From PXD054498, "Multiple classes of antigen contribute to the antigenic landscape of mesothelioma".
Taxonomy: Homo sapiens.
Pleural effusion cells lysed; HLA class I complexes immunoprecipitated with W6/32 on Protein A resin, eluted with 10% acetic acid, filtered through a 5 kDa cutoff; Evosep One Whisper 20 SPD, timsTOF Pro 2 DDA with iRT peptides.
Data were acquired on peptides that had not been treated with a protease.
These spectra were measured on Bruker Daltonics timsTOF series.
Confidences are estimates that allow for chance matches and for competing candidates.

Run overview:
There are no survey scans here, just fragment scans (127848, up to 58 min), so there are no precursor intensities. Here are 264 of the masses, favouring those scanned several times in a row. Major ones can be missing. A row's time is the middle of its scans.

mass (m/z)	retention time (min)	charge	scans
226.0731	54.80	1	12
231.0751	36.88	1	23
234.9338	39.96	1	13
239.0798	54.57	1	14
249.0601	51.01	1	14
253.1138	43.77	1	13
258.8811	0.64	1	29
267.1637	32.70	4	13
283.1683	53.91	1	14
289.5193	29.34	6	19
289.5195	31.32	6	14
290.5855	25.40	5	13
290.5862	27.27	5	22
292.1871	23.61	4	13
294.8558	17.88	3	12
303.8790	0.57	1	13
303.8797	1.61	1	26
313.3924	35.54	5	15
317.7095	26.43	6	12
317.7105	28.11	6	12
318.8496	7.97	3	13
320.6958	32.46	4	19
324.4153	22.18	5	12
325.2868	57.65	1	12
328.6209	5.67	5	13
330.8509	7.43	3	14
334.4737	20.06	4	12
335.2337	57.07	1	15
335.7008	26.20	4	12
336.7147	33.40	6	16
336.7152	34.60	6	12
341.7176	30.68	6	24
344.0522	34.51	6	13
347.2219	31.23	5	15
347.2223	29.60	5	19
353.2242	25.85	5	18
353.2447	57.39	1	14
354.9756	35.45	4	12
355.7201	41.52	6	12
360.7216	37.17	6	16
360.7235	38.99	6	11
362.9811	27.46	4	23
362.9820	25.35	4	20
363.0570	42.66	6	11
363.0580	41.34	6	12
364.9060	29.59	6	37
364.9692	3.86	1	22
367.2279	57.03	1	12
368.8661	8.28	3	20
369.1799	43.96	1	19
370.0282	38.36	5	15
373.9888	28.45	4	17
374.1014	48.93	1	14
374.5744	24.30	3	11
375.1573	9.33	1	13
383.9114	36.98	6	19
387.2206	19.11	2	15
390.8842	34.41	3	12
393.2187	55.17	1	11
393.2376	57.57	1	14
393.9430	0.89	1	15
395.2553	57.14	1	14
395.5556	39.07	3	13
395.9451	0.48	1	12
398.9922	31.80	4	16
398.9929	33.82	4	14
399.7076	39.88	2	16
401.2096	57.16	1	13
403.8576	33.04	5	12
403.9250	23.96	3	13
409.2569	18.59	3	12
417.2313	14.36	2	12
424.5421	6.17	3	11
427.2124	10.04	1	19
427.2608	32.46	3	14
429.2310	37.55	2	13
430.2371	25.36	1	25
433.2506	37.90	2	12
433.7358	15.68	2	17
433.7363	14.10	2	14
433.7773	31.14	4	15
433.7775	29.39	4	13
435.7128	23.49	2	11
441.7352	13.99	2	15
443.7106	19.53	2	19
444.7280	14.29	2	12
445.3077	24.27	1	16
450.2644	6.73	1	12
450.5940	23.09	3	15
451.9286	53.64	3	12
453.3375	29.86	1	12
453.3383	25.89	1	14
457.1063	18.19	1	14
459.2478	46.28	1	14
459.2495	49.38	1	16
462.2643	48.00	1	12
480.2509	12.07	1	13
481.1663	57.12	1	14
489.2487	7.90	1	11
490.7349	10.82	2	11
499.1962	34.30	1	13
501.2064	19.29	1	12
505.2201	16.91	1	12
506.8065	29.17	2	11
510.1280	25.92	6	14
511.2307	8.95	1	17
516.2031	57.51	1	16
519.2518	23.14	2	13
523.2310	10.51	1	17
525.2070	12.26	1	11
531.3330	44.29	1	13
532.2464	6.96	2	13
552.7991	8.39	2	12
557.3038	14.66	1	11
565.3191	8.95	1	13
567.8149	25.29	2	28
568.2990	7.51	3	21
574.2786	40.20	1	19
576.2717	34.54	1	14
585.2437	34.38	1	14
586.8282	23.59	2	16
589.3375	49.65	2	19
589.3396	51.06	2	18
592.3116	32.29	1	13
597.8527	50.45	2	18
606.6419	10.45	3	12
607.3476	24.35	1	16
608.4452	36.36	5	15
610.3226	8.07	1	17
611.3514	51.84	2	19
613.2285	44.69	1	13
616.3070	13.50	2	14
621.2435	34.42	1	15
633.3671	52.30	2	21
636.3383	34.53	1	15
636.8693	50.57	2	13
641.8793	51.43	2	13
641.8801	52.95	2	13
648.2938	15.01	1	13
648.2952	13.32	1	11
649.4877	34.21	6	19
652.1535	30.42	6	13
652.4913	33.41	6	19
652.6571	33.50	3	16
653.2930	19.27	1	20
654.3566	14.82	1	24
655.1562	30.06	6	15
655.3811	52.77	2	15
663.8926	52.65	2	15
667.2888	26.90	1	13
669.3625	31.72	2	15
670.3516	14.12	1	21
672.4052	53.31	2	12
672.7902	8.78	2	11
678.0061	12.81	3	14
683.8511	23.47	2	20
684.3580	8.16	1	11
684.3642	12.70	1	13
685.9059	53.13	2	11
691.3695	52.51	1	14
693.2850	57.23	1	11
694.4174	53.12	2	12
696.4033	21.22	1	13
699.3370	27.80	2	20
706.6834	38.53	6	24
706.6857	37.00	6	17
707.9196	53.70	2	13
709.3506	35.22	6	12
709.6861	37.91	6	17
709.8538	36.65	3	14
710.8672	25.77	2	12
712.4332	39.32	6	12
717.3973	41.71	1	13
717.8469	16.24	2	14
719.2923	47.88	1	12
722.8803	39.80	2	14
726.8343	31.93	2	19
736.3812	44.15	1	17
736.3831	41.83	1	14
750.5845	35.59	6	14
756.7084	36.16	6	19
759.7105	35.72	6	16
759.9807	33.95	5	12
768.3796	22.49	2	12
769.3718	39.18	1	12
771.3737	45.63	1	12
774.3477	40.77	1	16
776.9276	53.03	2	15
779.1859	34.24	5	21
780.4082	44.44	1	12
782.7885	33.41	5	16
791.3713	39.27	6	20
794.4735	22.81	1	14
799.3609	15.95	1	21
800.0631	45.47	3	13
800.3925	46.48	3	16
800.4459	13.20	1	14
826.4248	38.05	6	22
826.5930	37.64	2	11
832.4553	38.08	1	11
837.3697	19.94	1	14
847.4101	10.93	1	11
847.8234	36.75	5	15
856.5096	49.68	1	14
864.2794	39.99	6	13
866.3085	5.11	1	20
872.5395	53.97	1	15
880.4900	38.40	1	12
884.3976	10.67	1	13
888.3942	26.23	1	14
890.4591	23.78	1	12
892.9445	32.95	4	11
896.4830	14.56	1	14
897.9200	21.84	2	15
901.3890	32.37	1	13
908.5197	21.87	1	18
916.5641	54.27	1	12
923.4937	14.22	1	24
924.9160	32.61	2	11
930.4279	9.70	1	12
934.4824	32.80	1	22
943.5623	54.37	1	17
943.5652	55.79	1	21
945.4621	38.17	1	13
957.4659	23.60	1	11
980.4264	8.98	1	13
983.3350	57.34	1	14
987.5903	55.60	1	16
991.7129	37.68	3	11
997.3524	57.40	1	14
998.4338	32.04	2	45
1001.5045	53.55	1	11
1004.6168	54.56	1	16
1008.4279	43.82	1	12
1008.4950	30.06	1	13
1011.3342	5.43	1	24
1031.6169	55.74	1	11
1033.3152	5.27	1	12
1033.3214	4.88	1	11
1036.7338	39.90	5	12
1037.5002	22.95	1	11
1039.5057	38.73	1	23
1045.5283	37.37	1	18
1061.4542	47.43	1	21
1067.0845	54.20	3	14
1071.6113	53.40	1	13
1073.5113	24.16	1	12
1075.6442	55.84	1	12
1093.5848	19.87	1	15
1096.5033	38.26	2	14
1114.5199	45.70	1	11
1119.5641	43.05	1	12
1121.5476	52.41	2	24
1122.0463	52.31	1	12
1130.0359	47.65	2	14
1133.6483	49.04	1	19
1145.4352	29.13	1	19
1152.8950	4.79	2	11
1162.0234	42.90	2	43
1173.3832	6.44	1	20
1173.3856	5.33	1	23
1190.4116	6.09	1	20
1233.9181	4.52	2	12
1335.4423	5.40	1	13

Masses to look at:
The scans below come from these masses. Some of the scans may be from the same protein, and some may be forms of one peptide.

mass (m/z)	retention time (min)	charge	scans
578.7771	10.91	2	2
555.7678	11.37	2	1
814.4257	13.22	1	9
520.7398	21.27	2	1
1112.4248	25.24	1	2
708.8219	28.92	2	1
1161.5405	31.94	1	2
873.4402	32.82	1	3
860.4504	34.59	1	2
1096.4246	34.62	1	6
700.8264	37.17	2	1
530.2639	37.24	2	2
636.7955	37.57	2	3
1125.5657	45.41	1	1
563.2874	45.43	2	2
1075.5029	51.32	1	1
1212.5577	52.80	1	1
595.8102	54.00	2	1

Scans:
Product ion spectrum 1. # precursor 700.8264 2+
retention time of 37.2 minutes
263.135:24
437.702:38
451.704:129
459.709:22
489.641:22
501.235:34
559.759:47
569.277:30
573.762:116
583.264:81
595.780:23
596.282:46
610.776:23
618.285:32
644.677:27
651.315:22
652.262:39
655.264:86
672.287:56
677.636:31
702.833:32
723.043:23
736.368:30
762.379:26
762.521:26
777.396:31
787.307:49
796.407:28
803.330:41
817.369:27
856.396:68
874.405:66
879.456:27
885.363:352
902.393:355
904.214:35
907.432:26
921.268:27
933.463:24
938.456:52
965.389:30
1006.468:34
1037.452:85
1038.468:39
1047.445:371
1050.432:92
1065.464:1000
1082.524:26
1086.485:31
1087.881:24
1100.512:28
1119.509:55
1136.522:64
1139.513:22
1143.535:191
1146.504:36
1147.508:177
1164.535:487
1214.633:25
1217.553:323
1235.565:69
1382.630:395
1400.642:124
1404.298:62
Peptide candidates: {"QEEERMVYVAF": 0.99}
Ion assignments: y9 at 1143.535 | b5 at 672.287 | b6 at 803.330 | b7 at 902.393 | b7^2 at 451.704 | b8 at 1065.464 | b9 at 1164.535 | b10 at 1235.565 | b10^2 at 618.285 | b5-NH3 at 655.264 | b7-NH3 at 885.363 | b8-H2O at 1047.445 | b9-H2O at 1146.504 | b9-NH3 at 1147.508 | b9-H2O^2 at 573.762 | b10-H2O at 1217.553 | a7 at 874.405 | a8 at 1037.452 | a9 at 1136.522 | precursor at 1400.642 | internal-VY at 263.135 | a8 iso1 at 1038.468

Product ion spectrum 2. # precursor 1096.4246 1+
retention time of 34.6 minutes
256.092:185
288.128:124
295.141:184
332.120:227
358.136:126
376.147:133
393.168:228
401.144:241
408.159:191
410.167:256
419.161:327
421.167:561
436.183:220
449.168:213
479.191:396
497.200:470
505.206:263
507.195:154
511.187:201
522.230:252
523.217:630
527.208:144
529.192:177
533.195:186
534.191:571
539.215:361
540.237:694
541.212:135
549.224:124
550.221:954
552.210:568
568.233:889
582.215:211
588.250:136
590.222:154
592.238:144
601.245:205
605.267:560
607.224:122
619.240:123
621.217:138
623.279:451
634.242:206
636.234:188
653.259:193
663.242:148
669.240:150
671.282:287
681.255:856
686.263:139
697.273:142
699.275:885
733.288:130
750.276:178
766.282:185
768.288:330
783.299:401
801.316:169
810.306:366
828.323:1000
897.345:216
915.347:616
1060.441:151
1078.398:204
Peptide candidates: {"FFDSAMESY": 0.99}
Ion assignments: y4 at 529.192 | b2 at 295.141 | b3 at 410.167 | b4 at 497.200 | b5 at 568.233 | b6 at 699.275 | b7 at 828.323 | b8 at 915.347 | y4-H2O at 511.187 | y5-H2O at 582.215 | b4-H2O at 479.191 | b5-H2O at 550.221 | b7-H2O at 810.306 | b8-H2O at 897.345 | a5 at 540.237 | a6 at 671.282 | precursor-H2O at 1078.398 | internal-AME at 332.120 | internal-SAME at 419.161 | internal-FDSA at 421.167

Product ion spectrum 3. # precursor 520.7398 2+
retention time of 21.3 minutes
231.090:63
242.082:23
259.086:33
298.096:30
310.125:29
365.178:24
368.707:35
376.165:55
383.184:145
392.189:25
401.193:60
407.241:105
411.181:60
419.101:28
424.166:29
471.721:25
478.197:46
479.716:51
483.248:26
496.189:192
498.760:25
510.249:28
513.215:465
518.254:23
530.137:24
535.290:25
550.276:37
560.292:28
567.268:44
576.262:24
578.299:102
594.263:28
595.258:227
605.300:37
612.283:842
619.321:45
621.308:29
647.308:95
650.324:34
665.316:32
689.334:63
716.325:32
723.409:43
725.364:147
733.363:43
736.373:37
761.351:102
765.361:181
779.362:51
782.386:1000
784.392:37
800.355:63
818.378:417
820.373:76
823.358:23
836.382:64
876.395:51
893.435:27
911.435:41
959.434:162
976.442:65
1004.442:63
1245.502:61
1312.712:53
Peptide candidates: {"EEGLVHNGW": 0.99}
Ion assignments: y4 at 513.215 | y5 at 612.283 | y6 at 725.364 | y7 at 782.386 | y8 at 911.435 | b2 at 259.086 | b6 at 665.316 | b7 at 779.362 | b8 at 836.382 | y4-NH3 at 496.189 | y5-NH3 at 595.258 | y7-NH3 at 765.361 | y7-NH3^2 at 383.184 | b3-H2O at 298.096 | b4-H2O at 411.181 | b5-H2O at 510.249 | b6-H2O at 647.308 | b7-H2O at 761.351 | b8-H2O at 818.378 | internal-GLVH at 407.241

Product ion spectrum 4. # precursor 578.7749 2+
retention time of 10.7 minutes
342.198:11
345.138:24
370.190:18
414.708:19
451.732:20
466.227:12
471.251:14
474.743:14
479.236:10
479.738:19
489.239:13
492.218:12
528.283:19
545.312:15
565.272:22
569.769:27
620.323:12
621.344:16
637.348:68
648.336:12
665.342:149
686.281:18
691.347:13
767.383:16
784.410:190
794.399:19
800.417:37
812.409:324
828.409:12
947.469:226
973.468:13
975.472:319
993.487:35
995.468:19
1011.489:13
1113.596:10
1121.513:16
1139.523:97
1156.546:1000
Peptide candidates: {"RGKEGHFYY": 0.99}
Ion assignments: y2 at 345.138 | y3 at 492.218 | y5 at 686.281 | b4 at 471.251 | b5 at 528.283 | b6 at 665.342 | b7 at 812.409 | b8 at 975.472 | b6-NH3 at 648.336 | b7-H2O at 794.399 | b8-H2O^2 at 479.236 | b8-NH3^2 at 479.738 | a6 at 637.348 | a7 at 784.410 | a8 at 947.469 | precursor-H2O^2 at 569.769 | precursor at 1156.546

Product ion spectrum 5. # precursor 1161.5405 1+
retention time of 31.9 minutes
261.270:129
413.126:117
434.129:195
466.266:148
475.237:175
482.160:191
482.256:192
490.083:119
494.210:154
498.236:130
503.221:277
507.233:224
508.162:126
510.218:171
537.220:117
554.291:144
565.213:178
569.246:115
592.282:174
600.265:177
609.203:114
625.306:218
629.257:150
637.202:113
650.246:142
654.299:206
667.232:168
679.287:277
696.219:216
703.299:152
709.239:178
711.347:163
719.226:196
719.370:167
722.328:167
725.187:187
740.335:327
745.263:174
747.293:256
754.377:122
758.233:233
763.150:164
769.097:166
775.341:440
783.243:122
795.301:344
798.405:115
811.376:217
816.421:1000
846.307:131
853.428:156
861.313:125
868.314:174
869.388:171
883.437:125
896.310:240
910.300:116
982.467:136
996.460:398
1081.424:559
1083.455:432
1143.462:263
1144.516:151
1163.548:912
Peptide candidates: {"EESPPLSANAF": 0.99}
Ion assignments: y7 at 719.370 | y8 at 816.421 | b7 at 740.335 | b8 at 811.376 | b10 at 996.460 | y8-H2O at 798.405 | b7-H2O at 722.328 | precursor-NH3 at 1144.516

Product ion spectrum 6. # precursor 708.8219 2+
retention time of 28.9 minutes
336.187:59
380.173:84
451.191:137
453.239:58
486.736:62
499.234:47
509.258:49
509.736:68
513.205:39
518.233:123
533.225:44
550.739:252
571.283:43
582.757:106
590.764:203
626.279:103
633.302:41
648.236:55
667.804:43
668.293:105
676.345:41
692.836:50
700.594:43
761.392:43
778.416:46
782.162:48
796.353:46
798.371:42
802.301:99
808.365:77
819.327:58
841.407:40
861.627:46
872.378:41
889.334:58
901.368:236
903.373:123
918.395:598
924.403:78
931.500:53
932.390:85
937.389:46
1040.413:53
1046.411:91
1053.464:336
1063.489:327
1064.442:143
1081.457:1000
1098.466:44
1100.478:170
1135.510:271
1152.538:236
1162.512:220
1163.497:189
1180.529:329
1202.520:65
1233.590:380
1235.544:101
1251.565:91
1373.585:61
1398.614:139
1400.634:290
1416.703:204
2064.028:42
Against scan 1, this peptide measures about 15.99 Da heavier. Shifted by that mass: scan 1's b6 to 819.327, b7 to 918.395, b8 to 1081.457, b9 to 1180.529, b10 to 1251.565.
Peptide candidates: {"QEEERM[+15.9949]VYVAF": 0.99}
Ion assignments: y3 at 336.187 | b6 at 819.327 | b7 at 918.395 | b8 at 1081.457 | b9 at 1180.529 | b9^2 at 590.764 | b10 at 1251.565 | b10^2 at 626.279 | b6-NH3 at 802.301 | b7-NH3 at 901.368 | b7-NH3^2 at 451.191 | b8-NH3 at 1064.442 | b9-H2O at 1162.512 | b9-NH3 at 1163.497 | a8 at 1053.464 | a9 at 1152.538

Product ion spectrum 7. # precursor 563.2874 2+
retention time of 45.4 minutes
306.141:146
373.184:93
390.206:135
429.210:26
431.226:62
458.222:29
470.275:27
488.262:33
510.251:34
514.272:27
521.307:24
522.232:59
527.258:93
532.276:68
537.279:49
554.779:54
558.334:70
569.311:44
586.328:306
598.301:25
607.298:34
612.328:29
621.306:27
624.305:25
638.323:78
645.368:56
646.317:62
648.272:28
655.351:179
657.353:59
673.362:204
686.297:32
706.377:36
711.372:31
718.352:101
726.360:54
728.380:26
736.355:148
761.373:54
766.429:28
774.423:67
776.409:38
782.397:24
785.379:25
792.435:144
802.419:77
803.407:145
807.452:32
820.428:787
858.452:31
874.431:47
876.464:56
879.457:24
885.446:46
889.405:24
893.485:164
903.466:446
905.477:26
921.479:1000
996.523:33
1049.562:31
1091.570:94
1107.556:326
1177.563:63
Peptide candidates: {"KFNPVSFTW": 0.99}
Ion assignments: y2 at 306.141 | y6 at 736.355 | b3 at 390.206 | b5 at 586.328 | b6 at 673.362 | b7 at 820.428 | b8 at 921.479 | y4-H2O at 522.232 | y5-H2O at 621.306 | y6-H2O at 718.352 | b3-NH3 at 373.184 | b5-NH3 at 569.311 | b6-H2O at 655.351 | b7-H2O at 802.419 | b7-NH3 at 803.407 | b8-H2O at 903.466 | a5 at 558.334 | a6 at 645.368 | a7 at 792.435 | a8 at 893.485 | precursor-NH3^2 at 554.779 | internal-PVSF at 431.226 | internal-PVSFT at 532.276

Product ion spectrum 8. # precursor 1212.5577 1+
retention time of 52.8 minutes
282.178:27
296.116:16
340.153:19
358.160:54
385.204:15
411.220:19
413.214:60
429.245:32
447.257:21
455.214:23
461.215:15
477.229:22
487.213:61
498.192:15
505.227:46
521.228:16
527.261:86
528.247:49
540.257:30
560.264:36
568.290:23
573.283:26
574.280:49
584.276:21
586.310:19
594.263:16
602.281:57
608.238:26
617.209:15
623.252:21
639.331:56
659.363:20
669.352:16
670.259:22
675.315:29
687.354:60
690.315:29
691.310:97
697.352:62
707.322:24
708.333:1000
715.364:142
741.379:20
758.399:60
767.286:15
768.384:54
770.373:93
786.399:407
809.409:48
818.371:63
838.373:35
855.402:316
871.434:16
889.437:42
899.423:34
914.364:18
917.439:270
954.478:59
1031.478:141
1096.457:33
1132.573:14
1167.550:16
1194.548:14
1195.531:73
Peptide candidates: {"EEVFPLAMNY": 0.99}
Ion assignments: y4 at 498.192 | y6 at 708.333 | y7 at 855.402 | y8 at 954.478 | b3 at 358.160 | b4 at 505.227 | b5 at 602.281 | b6 at 715.364 | b7 at 786.399 | b8 at 917.439 | b9 at 1031.478 | y5-NH3 at 594.263 | y6-NH3 at 691.310 | y7-NH3 at 838.373 | b5-H2O at 584.276 | b6-H2O at 697.352 | b7-H2O at 768.384 | b8-H2O at 899.423 | a4 at 477.229 | a5 at 574.280 | a7 at 758.399 | a8 at 889.437 | precursor-H2O at 1194.548 | precursor-NH3 at 1195.531 | internal-PLA at 282.178 | internal-PLAM at 413.214 | internal-FPLA at 429.245 | internal-PLAMN at 527.261

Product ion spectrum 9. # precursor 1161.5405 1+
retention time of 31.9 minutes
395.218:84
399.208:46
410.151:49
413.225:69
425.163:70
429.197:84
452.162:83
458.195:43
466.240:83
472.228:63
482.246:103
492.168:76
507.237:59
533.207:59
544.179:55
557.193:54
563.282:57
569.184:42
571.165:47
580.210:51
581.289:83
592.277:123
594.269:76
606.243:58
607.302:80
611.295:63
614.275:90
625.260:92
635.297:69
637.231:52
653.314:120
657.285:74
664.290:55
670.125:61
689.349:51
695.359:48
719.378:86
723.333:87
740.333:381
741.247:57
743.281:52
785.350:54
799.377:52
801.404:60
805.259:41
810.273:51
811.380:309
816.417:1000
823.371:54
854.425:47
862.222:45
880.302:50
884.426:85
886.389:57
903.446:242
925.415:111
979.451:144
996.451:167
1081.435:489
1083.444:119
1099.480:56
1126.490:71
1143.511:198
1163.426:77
The same precursor as scan 5 and at about the same time. Recurring here: scan 5's b7, b8, b10, y7 and y8.
Peptide candidates: {"EESPPLSANAF": 0.99}
Ion assignments: y7 at 719.378 | y8 at 816.417 | y9 at 903.446 | b6 at 653.314 | b7 at 740.333 | b8 at 811.380 | b9 at 925.415 | b10 at 996.451 | y8-NH3 at 799.377 | b6-H2O at 635.297 | b10-NH3 at 979.451 | precursor-H2O at 1143.511 | internal-SPPL at 395.218

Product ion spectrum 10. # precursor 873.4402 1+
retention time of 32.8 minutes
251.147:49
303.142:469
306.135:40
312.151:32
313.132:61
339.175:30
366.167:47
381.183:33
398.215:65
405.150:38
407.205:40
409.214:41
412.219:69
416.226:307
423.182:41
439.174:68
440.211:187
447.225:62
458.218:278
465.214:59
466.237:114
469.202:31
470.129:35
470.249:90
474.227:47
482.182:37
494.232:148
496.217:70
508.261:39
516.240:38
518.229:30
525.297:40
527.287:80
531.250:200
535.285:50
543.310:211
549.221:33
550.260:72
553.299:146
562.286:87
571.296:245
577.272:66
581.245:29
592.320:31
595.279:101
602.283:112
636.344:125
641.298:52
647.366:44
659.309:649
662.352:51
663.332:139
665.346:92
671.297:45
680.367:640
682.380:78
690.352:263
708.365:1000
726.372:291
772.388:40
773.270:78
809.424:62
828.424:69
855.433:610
Peptide candidates: {"TIGADLHF": 0.99}
Ion assignments: y2 at 303.142 | y3 at 416.226 | y4 at 531.250 | y5 at 602.283 | y6 at 659.309 | y7 at 772.388 | b5 at 458.218 | b6 at 571.296 | b7 at 708.365 | y3-H2O at 398.215 | y6-H2O at 641.298 | b5-H2O at 440.211 | b6-H2O at 553.299 | b7-H2O at 690.352 | a6 at 543.310 | a7 at 680.367 | precursor-H2O at 855.433 | internal-LH at 251.147 | internal-DLH at 366.167

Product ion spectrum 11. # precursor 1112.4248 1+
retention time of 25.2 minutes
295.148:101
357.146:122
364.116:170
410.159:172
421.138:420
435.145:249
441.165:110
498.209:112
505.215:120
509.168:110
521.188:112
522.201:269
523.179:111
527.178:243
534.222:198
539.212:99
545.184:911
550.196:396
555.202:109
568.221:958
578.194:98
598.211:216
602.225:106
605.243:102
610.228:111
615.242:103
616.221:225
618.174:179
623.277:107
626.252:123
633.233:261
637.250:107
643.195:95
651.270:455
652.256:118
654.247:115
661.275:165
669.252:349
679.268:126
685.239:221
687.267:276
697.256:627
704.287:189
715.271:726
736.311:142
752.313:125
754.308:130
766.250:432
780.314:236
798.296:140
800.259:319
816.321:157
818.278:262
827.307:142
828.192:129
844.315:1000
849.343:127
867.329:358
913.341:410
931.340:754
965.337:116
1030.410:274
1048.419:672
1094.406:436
Against scan 2, this peptide measures about 16.00 Da heavier. Recurring here: that scan's b2, b3 and b5. Moved by the same mass: that scan's b6 to 715.271, b7 to 844.315, b8 to 931.340, y4 to 545.184.
Peptide candidates: {"FFDSAM[+15.9949]ESY": 0.99}
Ion assignments: y4 at 545.184 | y5 at 616.221 | y7 at 818.278 | y8 at 965.337 | b2 at 295.148 | b3 at 410.159 | b5 at 568.221 | b6 at 715.271 | b7 at 844.315 | b8 at 931.340 | y4-H2O at 527.178 | y5-H2O at 598.211 | y6-H2O at 685.239 | y7-H2O at 800.259 | b6-CH4SO at 651.270 | b6-H2O at 697.256 | b7-CH4SO at 780.314 | b8-H2O at 913.341 | a6 at 687.267 | a7 at 816.321 | precursor-CH4SO at 1048.419 | precursor-H2O at 1094.406 | internal-M[+15.9949]ES at 364.116 | internal-DSAM[+15.9949] at 421.138 | internal-SAM[+15.9949]E at 435.145

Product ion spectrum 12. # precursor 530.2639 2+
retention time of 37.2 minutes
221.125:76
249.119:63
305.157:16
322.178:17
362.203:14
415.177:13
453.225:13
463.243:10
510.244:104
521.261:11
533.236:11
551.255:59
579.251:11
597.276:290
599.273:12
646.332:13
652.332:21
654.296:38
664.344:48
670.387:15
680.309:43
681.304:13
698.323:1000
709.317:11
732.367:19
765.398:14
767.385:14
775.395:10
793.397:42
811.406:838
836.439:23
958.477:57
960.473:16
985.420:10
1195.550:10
Peptide candidates: {"TFITSGMRF": 0.99}
Ion assignments: y2 at 322.178 | y3 at 453.225 | y4 at 510.244 | y5 at 597.276 | y6 at 698.323 | y7 at 811.406 | y8 at 958.477 | b2 at 249.119 | b3 at 362.203 | b4 at 463.243 | y2-NH3 at 305.157 | y6-H2O at 680.309 | y6-NH3 at 681.304 | y7-H2O at 793.397 | a2 at 221.125 | precursor-H2O^2 at 521.261

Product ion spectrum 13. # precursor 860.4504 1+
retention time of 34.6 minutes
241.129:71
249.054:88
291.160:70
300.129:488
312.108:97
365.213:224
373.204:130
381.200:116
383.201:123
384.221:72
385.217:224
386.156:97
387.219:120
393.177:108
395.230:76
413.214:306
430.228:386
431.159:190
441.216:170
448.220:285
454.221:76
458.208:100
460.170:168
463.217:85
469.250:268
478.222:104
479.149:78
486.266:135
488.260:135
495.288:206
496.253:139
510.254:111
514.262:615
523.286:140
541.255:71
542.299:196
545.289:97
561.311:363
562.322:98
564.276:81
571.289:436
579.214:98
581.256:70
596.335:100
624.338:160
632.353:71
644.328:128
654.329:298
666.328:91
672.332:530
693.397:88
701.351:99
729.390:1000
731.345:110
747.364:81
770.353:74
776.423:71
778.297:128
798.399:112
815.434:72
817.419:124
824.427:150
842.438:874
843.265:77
Peptide candidates: {"MPAITGTGL": 0.99}
Ion assignments: y5 at 448.220 | y6 at 561.311 | y7 at 632.353 | y8 at 729.390 | b3 at 300.129 | b4 at 413.214 | b5 at 514.262 | b6 at 571.289 | b7 at 672.332 | y5-H2O at 430.228 | b5-H2O at 496.253 | b7-H2O at 654.329 | a4 at 385.217 | a5 at 486.266 | a7 at 644.328 | precursor-H2O at 842.438 | internal-ITGT at 373.204 | y6 iso1 at 562.322

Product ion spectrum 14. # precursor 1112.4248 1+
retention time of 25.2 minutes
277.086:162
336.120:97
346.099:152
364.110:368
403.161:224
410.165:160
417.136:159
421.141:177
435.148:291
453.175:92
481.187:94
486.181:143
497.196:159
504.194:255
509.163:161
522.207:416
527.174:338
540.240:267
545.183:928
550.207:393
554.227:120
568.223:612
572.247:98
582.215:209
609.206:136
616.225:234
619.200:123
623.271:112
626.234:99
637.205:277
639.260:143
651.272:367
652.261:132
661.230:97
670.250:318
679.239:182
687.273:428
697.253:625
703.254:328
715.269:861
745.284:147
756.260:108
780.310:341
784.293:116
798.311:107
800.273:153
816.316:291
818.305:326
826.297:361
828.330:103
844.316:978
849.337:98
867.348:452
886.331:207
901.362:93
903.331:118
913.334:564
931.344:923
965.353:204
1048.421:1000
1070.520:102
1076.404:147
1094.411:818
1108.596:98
The same precursor as scan 11 and at about the same time. Recurring here: scan 11's b3, b5, b6, b7, b8, y4, y5 and y8.
Peptide candidates: {"FFDSAM[+15.9949]ESY": 0.99}
Ion assignments: y4 at 545.183 | y5 at 616.225 | y6 at 703.254 | y7 at 818.305 | y8 at 965.353 | b3 at 410.165 | b4 at 497.196 | b5 at 568.223 | b6 at 715.269 | b7 at 844.316 | b8 at 931.344 | y4-CH4SO at 481.187 | y4-H2O at 527.174 | y6-CH4SO at 639.260 | y7-H2O at 800.273 | y8-CH4SO at 901.362 | b5-H2O at 550.207 | b6-CH4SO at 651.272 | b6-H2O at 697.253 | b7-CH4SO at 780.310 | b7-H2O at 826.297 | b8-CH4SO at 867.348 | b8-H2O at 913.334 | a5 at 540.240 | a6 at 687.273 | a7 at 816.316 | precursor-CH4SO at 1048.421 | precursor-H2O at 1094.411 | internal-M[+15.9949]E at 277.086 | internal-M[+15.9949]ES-H2O at 346.099 | internal-M[+15.9949]ES at 364.110 | internal-DSAM[+15.9949] at 421.141 | internal-SAM[+15.9949]E at 435.148

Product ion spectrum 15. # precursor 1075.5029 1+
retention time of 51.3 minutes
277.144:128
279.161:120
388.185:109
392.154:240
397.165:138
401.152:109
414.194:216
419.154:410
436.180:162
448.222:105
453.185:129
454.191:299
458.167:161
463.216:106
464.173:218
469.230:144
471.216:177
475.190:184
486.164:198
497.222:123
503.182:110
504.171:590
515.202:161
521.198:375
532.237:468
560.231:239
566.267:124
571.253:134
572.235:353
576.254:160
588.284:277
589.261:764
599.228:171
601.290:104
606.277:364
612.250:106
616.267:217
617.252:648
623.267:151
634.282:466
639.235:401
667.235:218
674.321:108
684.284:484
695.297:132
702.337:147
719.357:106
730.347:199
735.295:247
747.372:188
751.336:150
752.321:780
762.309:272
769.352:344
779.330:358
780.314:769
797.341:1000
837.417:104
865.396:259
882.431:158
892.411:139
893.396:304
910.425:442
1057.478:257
Peptide candidates: {"GYNGELYIF": 0.99}
Ion assignments: b4 at 392.154 | b5 at 521.198 | b6 at 634.282 | b7 at 797.341 | b8 at 910.425 | y7-H2O at 837.417 | b5-H2O at 503.182 | b5-NH3 at 504.171 | b6-H2O at 616.267 | b6-NH3 at 617.252 | b7-H2O at 779.330 | b7-NH3 at 780.314 | b8-H2O at 892.411 | b8-NH3 at 893.396 | a6 at 606.277 | a7 at 769.352 | a8 at 882.431 | precursor-H2O at 1057.478 | internal-NGEL at 414.194 | internal-GELY at 463.216 | internal-YNGE at 464.173

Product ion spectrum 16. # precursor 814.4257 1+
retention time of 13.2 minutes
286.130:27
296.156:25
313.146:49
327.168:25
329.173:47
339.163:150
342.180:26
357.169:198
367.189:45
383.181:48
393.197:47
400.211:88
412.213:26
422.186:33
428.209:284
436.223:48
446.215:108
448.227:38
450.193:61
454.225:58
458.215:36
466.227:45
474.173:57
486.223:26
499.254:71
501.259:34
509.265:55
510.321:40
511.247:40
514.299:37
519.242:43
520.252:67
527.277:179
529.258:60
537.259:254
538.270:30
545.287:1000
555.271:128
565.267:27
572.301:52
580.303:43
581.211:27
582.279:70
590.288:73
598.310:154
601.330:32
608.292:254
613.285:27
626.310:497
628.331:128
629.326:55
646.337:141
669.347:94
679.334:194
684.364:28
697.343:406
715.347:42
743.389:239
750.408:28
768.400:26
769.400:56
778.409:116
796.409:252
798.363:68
Peptide candidates: {"APTPSTAAV": 0.98}
Ion assignments: y5 at 448.227 | y6 at 545.287 | y7 at 646.337 | y8 at 743.389 | b4 at 367.189 | b5 at 454.225 | b6 at 555.271 | b7 at 626.310 | b8 at 697.343 | y6-H2O at 527.277 | y7-H2O at 628.331 | b5-H2O at 436.223 | b6-H2O at 537.259 | b7-H2O at 608.292 | b8-H2O at 679.334 | a7 at 598.310 | a8 at 669.347 | precursor-H2O at 796.409 | internal-PTP at 296.156 | internal-PSTA at 357.169 | internal-PSTAA at 428.209 | b6-H2O iso1 at 538.270 | y7-H2O iso1 at 629.326

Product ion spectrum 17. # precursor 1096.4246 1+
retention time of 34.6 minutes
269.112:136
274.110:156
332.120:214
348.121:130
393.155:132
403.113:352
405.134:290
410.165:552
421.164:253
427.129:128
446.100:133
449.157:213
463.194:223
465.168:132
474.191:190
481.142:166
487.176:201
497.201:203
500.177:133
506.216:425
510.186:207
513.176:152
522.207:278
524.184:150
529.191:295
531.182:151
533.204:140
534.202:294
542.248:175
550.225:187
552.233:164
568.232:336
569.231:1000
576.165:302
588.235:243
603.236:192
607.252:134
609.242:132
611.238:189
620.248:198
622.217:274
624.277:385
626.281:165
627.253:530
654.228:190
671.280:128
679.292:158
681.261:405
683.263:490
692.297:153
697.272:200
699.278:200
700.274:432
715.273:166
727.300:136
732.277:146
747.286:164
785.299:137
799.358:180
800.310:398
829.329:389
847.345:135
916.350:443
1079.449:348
Same precursor as scan 2 and at about the same time. The peaks in common include scan 2's b3, b4, b5, b6 and y4.
Peptide candidates: {"FFDSAMESY": 0.90}
Ion assignments: y2 at 269.112 | y4 at 529.191 | b3 at 410.165 | b4 at 497.201 | b5 at 568.232 | b6 at 699.278 | b5-H2O at 550.225 | b6-H2O at 681.261 | a6 at 671.280

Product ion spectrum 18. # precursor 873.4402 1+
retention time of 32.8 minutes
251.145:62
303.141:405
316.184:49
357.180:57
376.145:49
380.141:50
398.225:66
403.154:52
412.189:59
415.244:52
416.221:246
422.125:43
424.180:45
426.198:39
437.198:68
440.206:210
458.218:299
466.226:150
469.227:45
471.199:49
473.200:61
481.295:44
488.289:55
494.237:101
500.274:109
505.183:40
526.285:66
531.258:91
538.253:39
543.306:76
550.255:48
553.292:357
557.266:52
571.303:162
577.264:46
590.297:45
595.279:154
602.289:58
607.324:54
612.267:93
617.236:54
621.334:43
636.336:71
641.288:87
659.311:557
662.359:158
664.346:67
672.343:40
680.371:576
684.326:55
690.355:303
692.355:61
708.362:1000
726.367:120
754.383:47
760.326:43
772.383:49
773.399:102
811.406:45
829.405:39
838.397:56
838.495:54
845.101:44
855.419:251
Same precursor as scan 10 and at about the same time. Recurring here: that scan's b6, b7, y2, y3, y4, y5, y6 and y7.
Peptide candidates: {"TIGADLHF": 0.99}
Ion assignments: y2 at 303.141 | y3 at 416.221 | y4 at 531.258 | y5 at 602.289 | y6 at 659.311 | y7 at 772.383 | b5 at 458.218 | b6 at 571.303 | b7 at 708.362 | y6-H2O at 641.288 | y7-H2O at 754.383 | b5-H2O at 440.206 | b6-H2O at 553.292 | b7-H2O at 690.355 | a6 at 543.306 | a7 at 680.371 | precursor-H2O at 855.419 | internal-LH at 251.145

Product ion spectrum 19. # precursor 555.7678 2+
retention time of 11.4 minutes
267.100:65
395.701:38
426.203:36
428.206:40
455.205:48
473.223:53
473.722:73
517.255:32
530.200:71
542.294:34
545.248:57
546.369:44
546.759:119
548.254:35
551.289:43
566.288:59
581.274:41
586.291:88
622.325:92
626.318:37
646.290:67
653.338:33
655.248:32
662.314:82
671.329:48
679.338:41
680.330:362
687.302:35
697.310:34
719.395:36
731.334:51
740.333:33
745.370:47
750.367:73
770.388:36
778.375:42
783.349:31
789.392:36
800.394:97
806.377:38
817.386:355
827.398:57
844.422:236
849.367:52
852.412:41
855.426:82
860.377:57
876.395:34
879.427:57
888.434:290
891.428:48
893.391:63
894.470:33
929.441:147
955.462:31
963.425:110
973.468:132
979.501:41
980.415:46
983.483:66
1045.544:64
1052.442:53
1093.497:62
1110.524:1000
Peptide candidates: {"HEVVTNHAGF": 0.99}
Ion assignments: y5 at 545.248 | y6 at 646.290 | y7 at 745.370 | y8 at 844.422 | y9 at 973.468 | b2 at 267.100 | b5 at 566.288 | b6 at 680.330 | b7 at 817.386 | b8 at 888.434 | b9^2 at 473.223 | y8-NH3 at 827.398 | y9-H2O at 955.462 | b6-H2O at 662.314 | a7 at 789.392 | precursor-H2O^2 at 546.759 | precursor at 1110.524

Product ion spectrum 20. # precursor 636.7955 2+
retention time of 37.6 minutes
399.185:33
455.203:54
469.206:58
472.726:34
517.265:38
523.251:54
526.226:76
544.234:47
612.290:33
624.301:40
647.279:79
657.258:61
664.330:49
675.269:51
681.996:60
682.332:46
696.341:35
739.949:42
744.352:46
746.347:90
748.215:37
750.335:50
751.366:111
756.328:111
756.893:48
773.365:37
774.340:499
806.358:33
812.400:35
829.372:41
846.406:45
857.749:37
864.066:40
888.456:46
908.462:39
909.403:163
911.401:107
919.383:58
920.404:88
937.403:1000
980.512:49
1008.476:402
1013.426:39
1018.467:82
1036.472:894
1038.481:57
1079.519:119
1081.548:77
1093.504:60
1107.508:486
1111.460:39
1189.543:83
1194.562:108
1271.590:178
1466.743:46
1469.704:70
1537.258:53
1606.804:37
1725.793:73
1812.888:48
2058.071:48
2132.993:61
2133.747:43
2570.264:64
Against scan 1, the neutral mass is about 128.06 Da lighter. Moved by the same mass: that scan's b5 to 544.234 (b4 here), b6 to 675.269 (b5 here), b7 to 774.340 (b6 here), b8 to 937.403 (b7 here), b9 to 1036.472 (b8 here).
Peptide candidates: {"EEERMVYVAF": 0.99}
Ion assignments: b4 at 544.234 | b5 at 675.269 | b6 at 774.340 | b7 at 937.403 | b7^2 at 469.206 | b8 at 1036.472 | b9 at 1107.508 | b4-H2O at 526.226 | b5-H2O at 657.258 | b6-H2O at 756.328 | b8-H2O at 1018.467 | a5 at 647.279 | a6 at 746.347 | a7 at 909.403 | a8 at 1008.476 | a9 at 1079.519

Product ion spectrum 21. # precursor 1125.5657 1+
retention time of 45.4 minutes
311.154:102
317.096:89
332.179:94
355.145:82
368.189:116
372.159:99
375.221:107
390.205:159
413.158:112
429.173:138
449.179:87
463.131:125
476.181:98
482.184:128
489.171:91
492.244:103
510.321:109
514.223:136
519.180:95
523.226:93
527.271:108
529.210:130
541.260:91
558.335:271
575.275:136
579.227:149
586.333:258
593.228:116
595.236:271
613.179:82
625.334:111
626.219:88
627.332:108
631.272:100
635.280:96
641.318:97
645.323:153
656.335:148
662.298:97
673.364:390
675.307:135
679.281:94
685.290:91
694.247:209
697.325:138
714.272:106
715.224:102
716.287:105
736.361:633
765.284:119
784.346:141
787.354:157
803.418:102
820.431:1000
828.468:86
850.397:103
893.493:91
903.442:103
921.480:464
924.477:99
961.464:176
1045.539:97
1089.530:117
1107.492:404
Same neutral mass as scan 7, at another charge and at about the same time. Shared peaks include that scan's b5, b6, b7, b8 and y6.
Peptide candidates: {"KFNPVSFTW": 0.99}
Ion assignments: y6 at 736.361 | y7 at 850.397 | b5 at 586.333 | b6 at 673.364 | b7 at 820.431 | b8 at 921.480 | b6-NH3 at 656.335 | a5 at 558.335 | a8 at 893.493

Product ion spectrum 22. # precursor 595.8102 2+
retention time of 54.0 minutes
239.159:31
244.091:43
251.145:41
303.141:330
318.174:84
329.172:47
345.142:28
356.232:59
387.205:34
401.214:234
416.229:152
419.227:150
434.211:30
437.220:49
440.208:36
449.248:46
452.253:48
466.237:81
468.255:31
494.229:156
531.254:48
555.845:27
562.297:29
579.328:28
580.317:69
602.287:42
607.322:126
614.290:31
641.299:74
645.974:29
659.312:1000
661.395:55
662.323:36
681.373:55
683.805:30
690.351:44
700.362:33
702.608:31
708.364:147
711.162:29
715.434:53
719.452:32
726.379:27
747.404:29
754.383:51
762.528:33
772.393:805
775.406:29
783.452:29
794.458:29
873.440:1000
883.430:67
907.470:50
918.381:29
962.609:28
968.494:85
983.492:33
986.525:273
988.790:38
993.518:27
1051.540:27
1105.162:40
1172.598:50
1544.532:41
Against scan 10, the neutral mass is about 317.17 Da heavier. The peaks in common include that scan's y2, y3, y4, y5, y6 and y7. Shifted by that mass: scan 10's b5 to 775.406 (b8 here).
Peptide candidates: {"GFLTIGADLHF": 0.99}
Ion assignments: y2 at 303.141 | y3 at 416.229 | y4 at 531.254 | y5 at 602.287 | y6 at 659.312 | y7 at 772.393 | y8 at 873.440 | y8^2 at 437.220 | y9 at 986.525 | b3 at 318.174 | b4 at 419.227 | b8 at 775.406 | y6-H2O at 641.299 | y7-H2O at 754.383 | y9-H2O at 968.494 | b4-H2O at 401.214 | a8 at 747.404 | internal-GAD at 244.091 | internal-LH at 251.145

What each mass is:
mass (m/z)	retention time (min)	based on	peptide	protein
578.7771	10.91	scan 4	RGKEGHFYY	PLTP
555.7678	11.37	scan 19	HEVVTNHAGF	PLTP
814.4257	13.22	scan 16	APTPSTAAV	PLTP
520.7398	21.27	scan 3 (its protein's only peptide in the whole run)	EEGLVHNGW	INPPL1 (rests on one peptide)
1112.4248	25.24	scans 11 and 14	FFDSAM[+15.9949]ESY	PLTP
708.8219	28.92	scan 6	QEEERM[+15.9949]VYVAF	PLTP
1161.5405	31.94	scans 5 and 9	EESPPLSANAF	NCOR2
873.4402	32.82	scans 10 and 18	TIGADLHF	PLTP
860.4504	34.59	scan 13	MPAITGTGL	NCOR2
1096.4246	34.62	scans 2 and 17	FFDSAMESY	PLTP
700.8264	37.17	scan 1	QEEERMVYVAF	PLTP
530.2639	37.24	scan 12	TFITSGMRF	PLTP
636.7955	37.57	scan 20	EEERMVYVAF	PLTP
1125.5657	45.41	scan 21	KFNPVSFTW	KLHDC3
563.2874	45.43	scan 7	KFNPVSFTW	KLHDC3
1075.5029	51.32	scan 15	GYNGELYIF	KLHDC3
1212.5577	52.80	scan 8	EEVFPLAMNY	CCND1 (or a close relative)
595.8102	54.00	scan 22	GFLTIGADLHF	PLTP

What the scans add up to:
- Scans 1, 2, 4, 6, 10, 11, 12, 14, 16, 17, 18, 19, 20 and 22: 9 peptides of Phospholipid transfer protein (PLTP, P55058). These scans cover residues 55-63, 170-178, 258-268, 272-280, 446-464 and 485-493 of its 493 residues.
- Scans 5, 9 and 13: 2 peptides of Nuclear receptor corepressor 2 (NCOR2, Q9Y618). These scans cover residues 2313-2321 and 2355-2365 of its 2514 residues.
- Scans 7, 15 and 21: 2 peptides of Kelch domain-containing protein 3 (KLHDC3, Q9BQ90). These scans cover residues 246-254 and 270-278 of its 382 residues.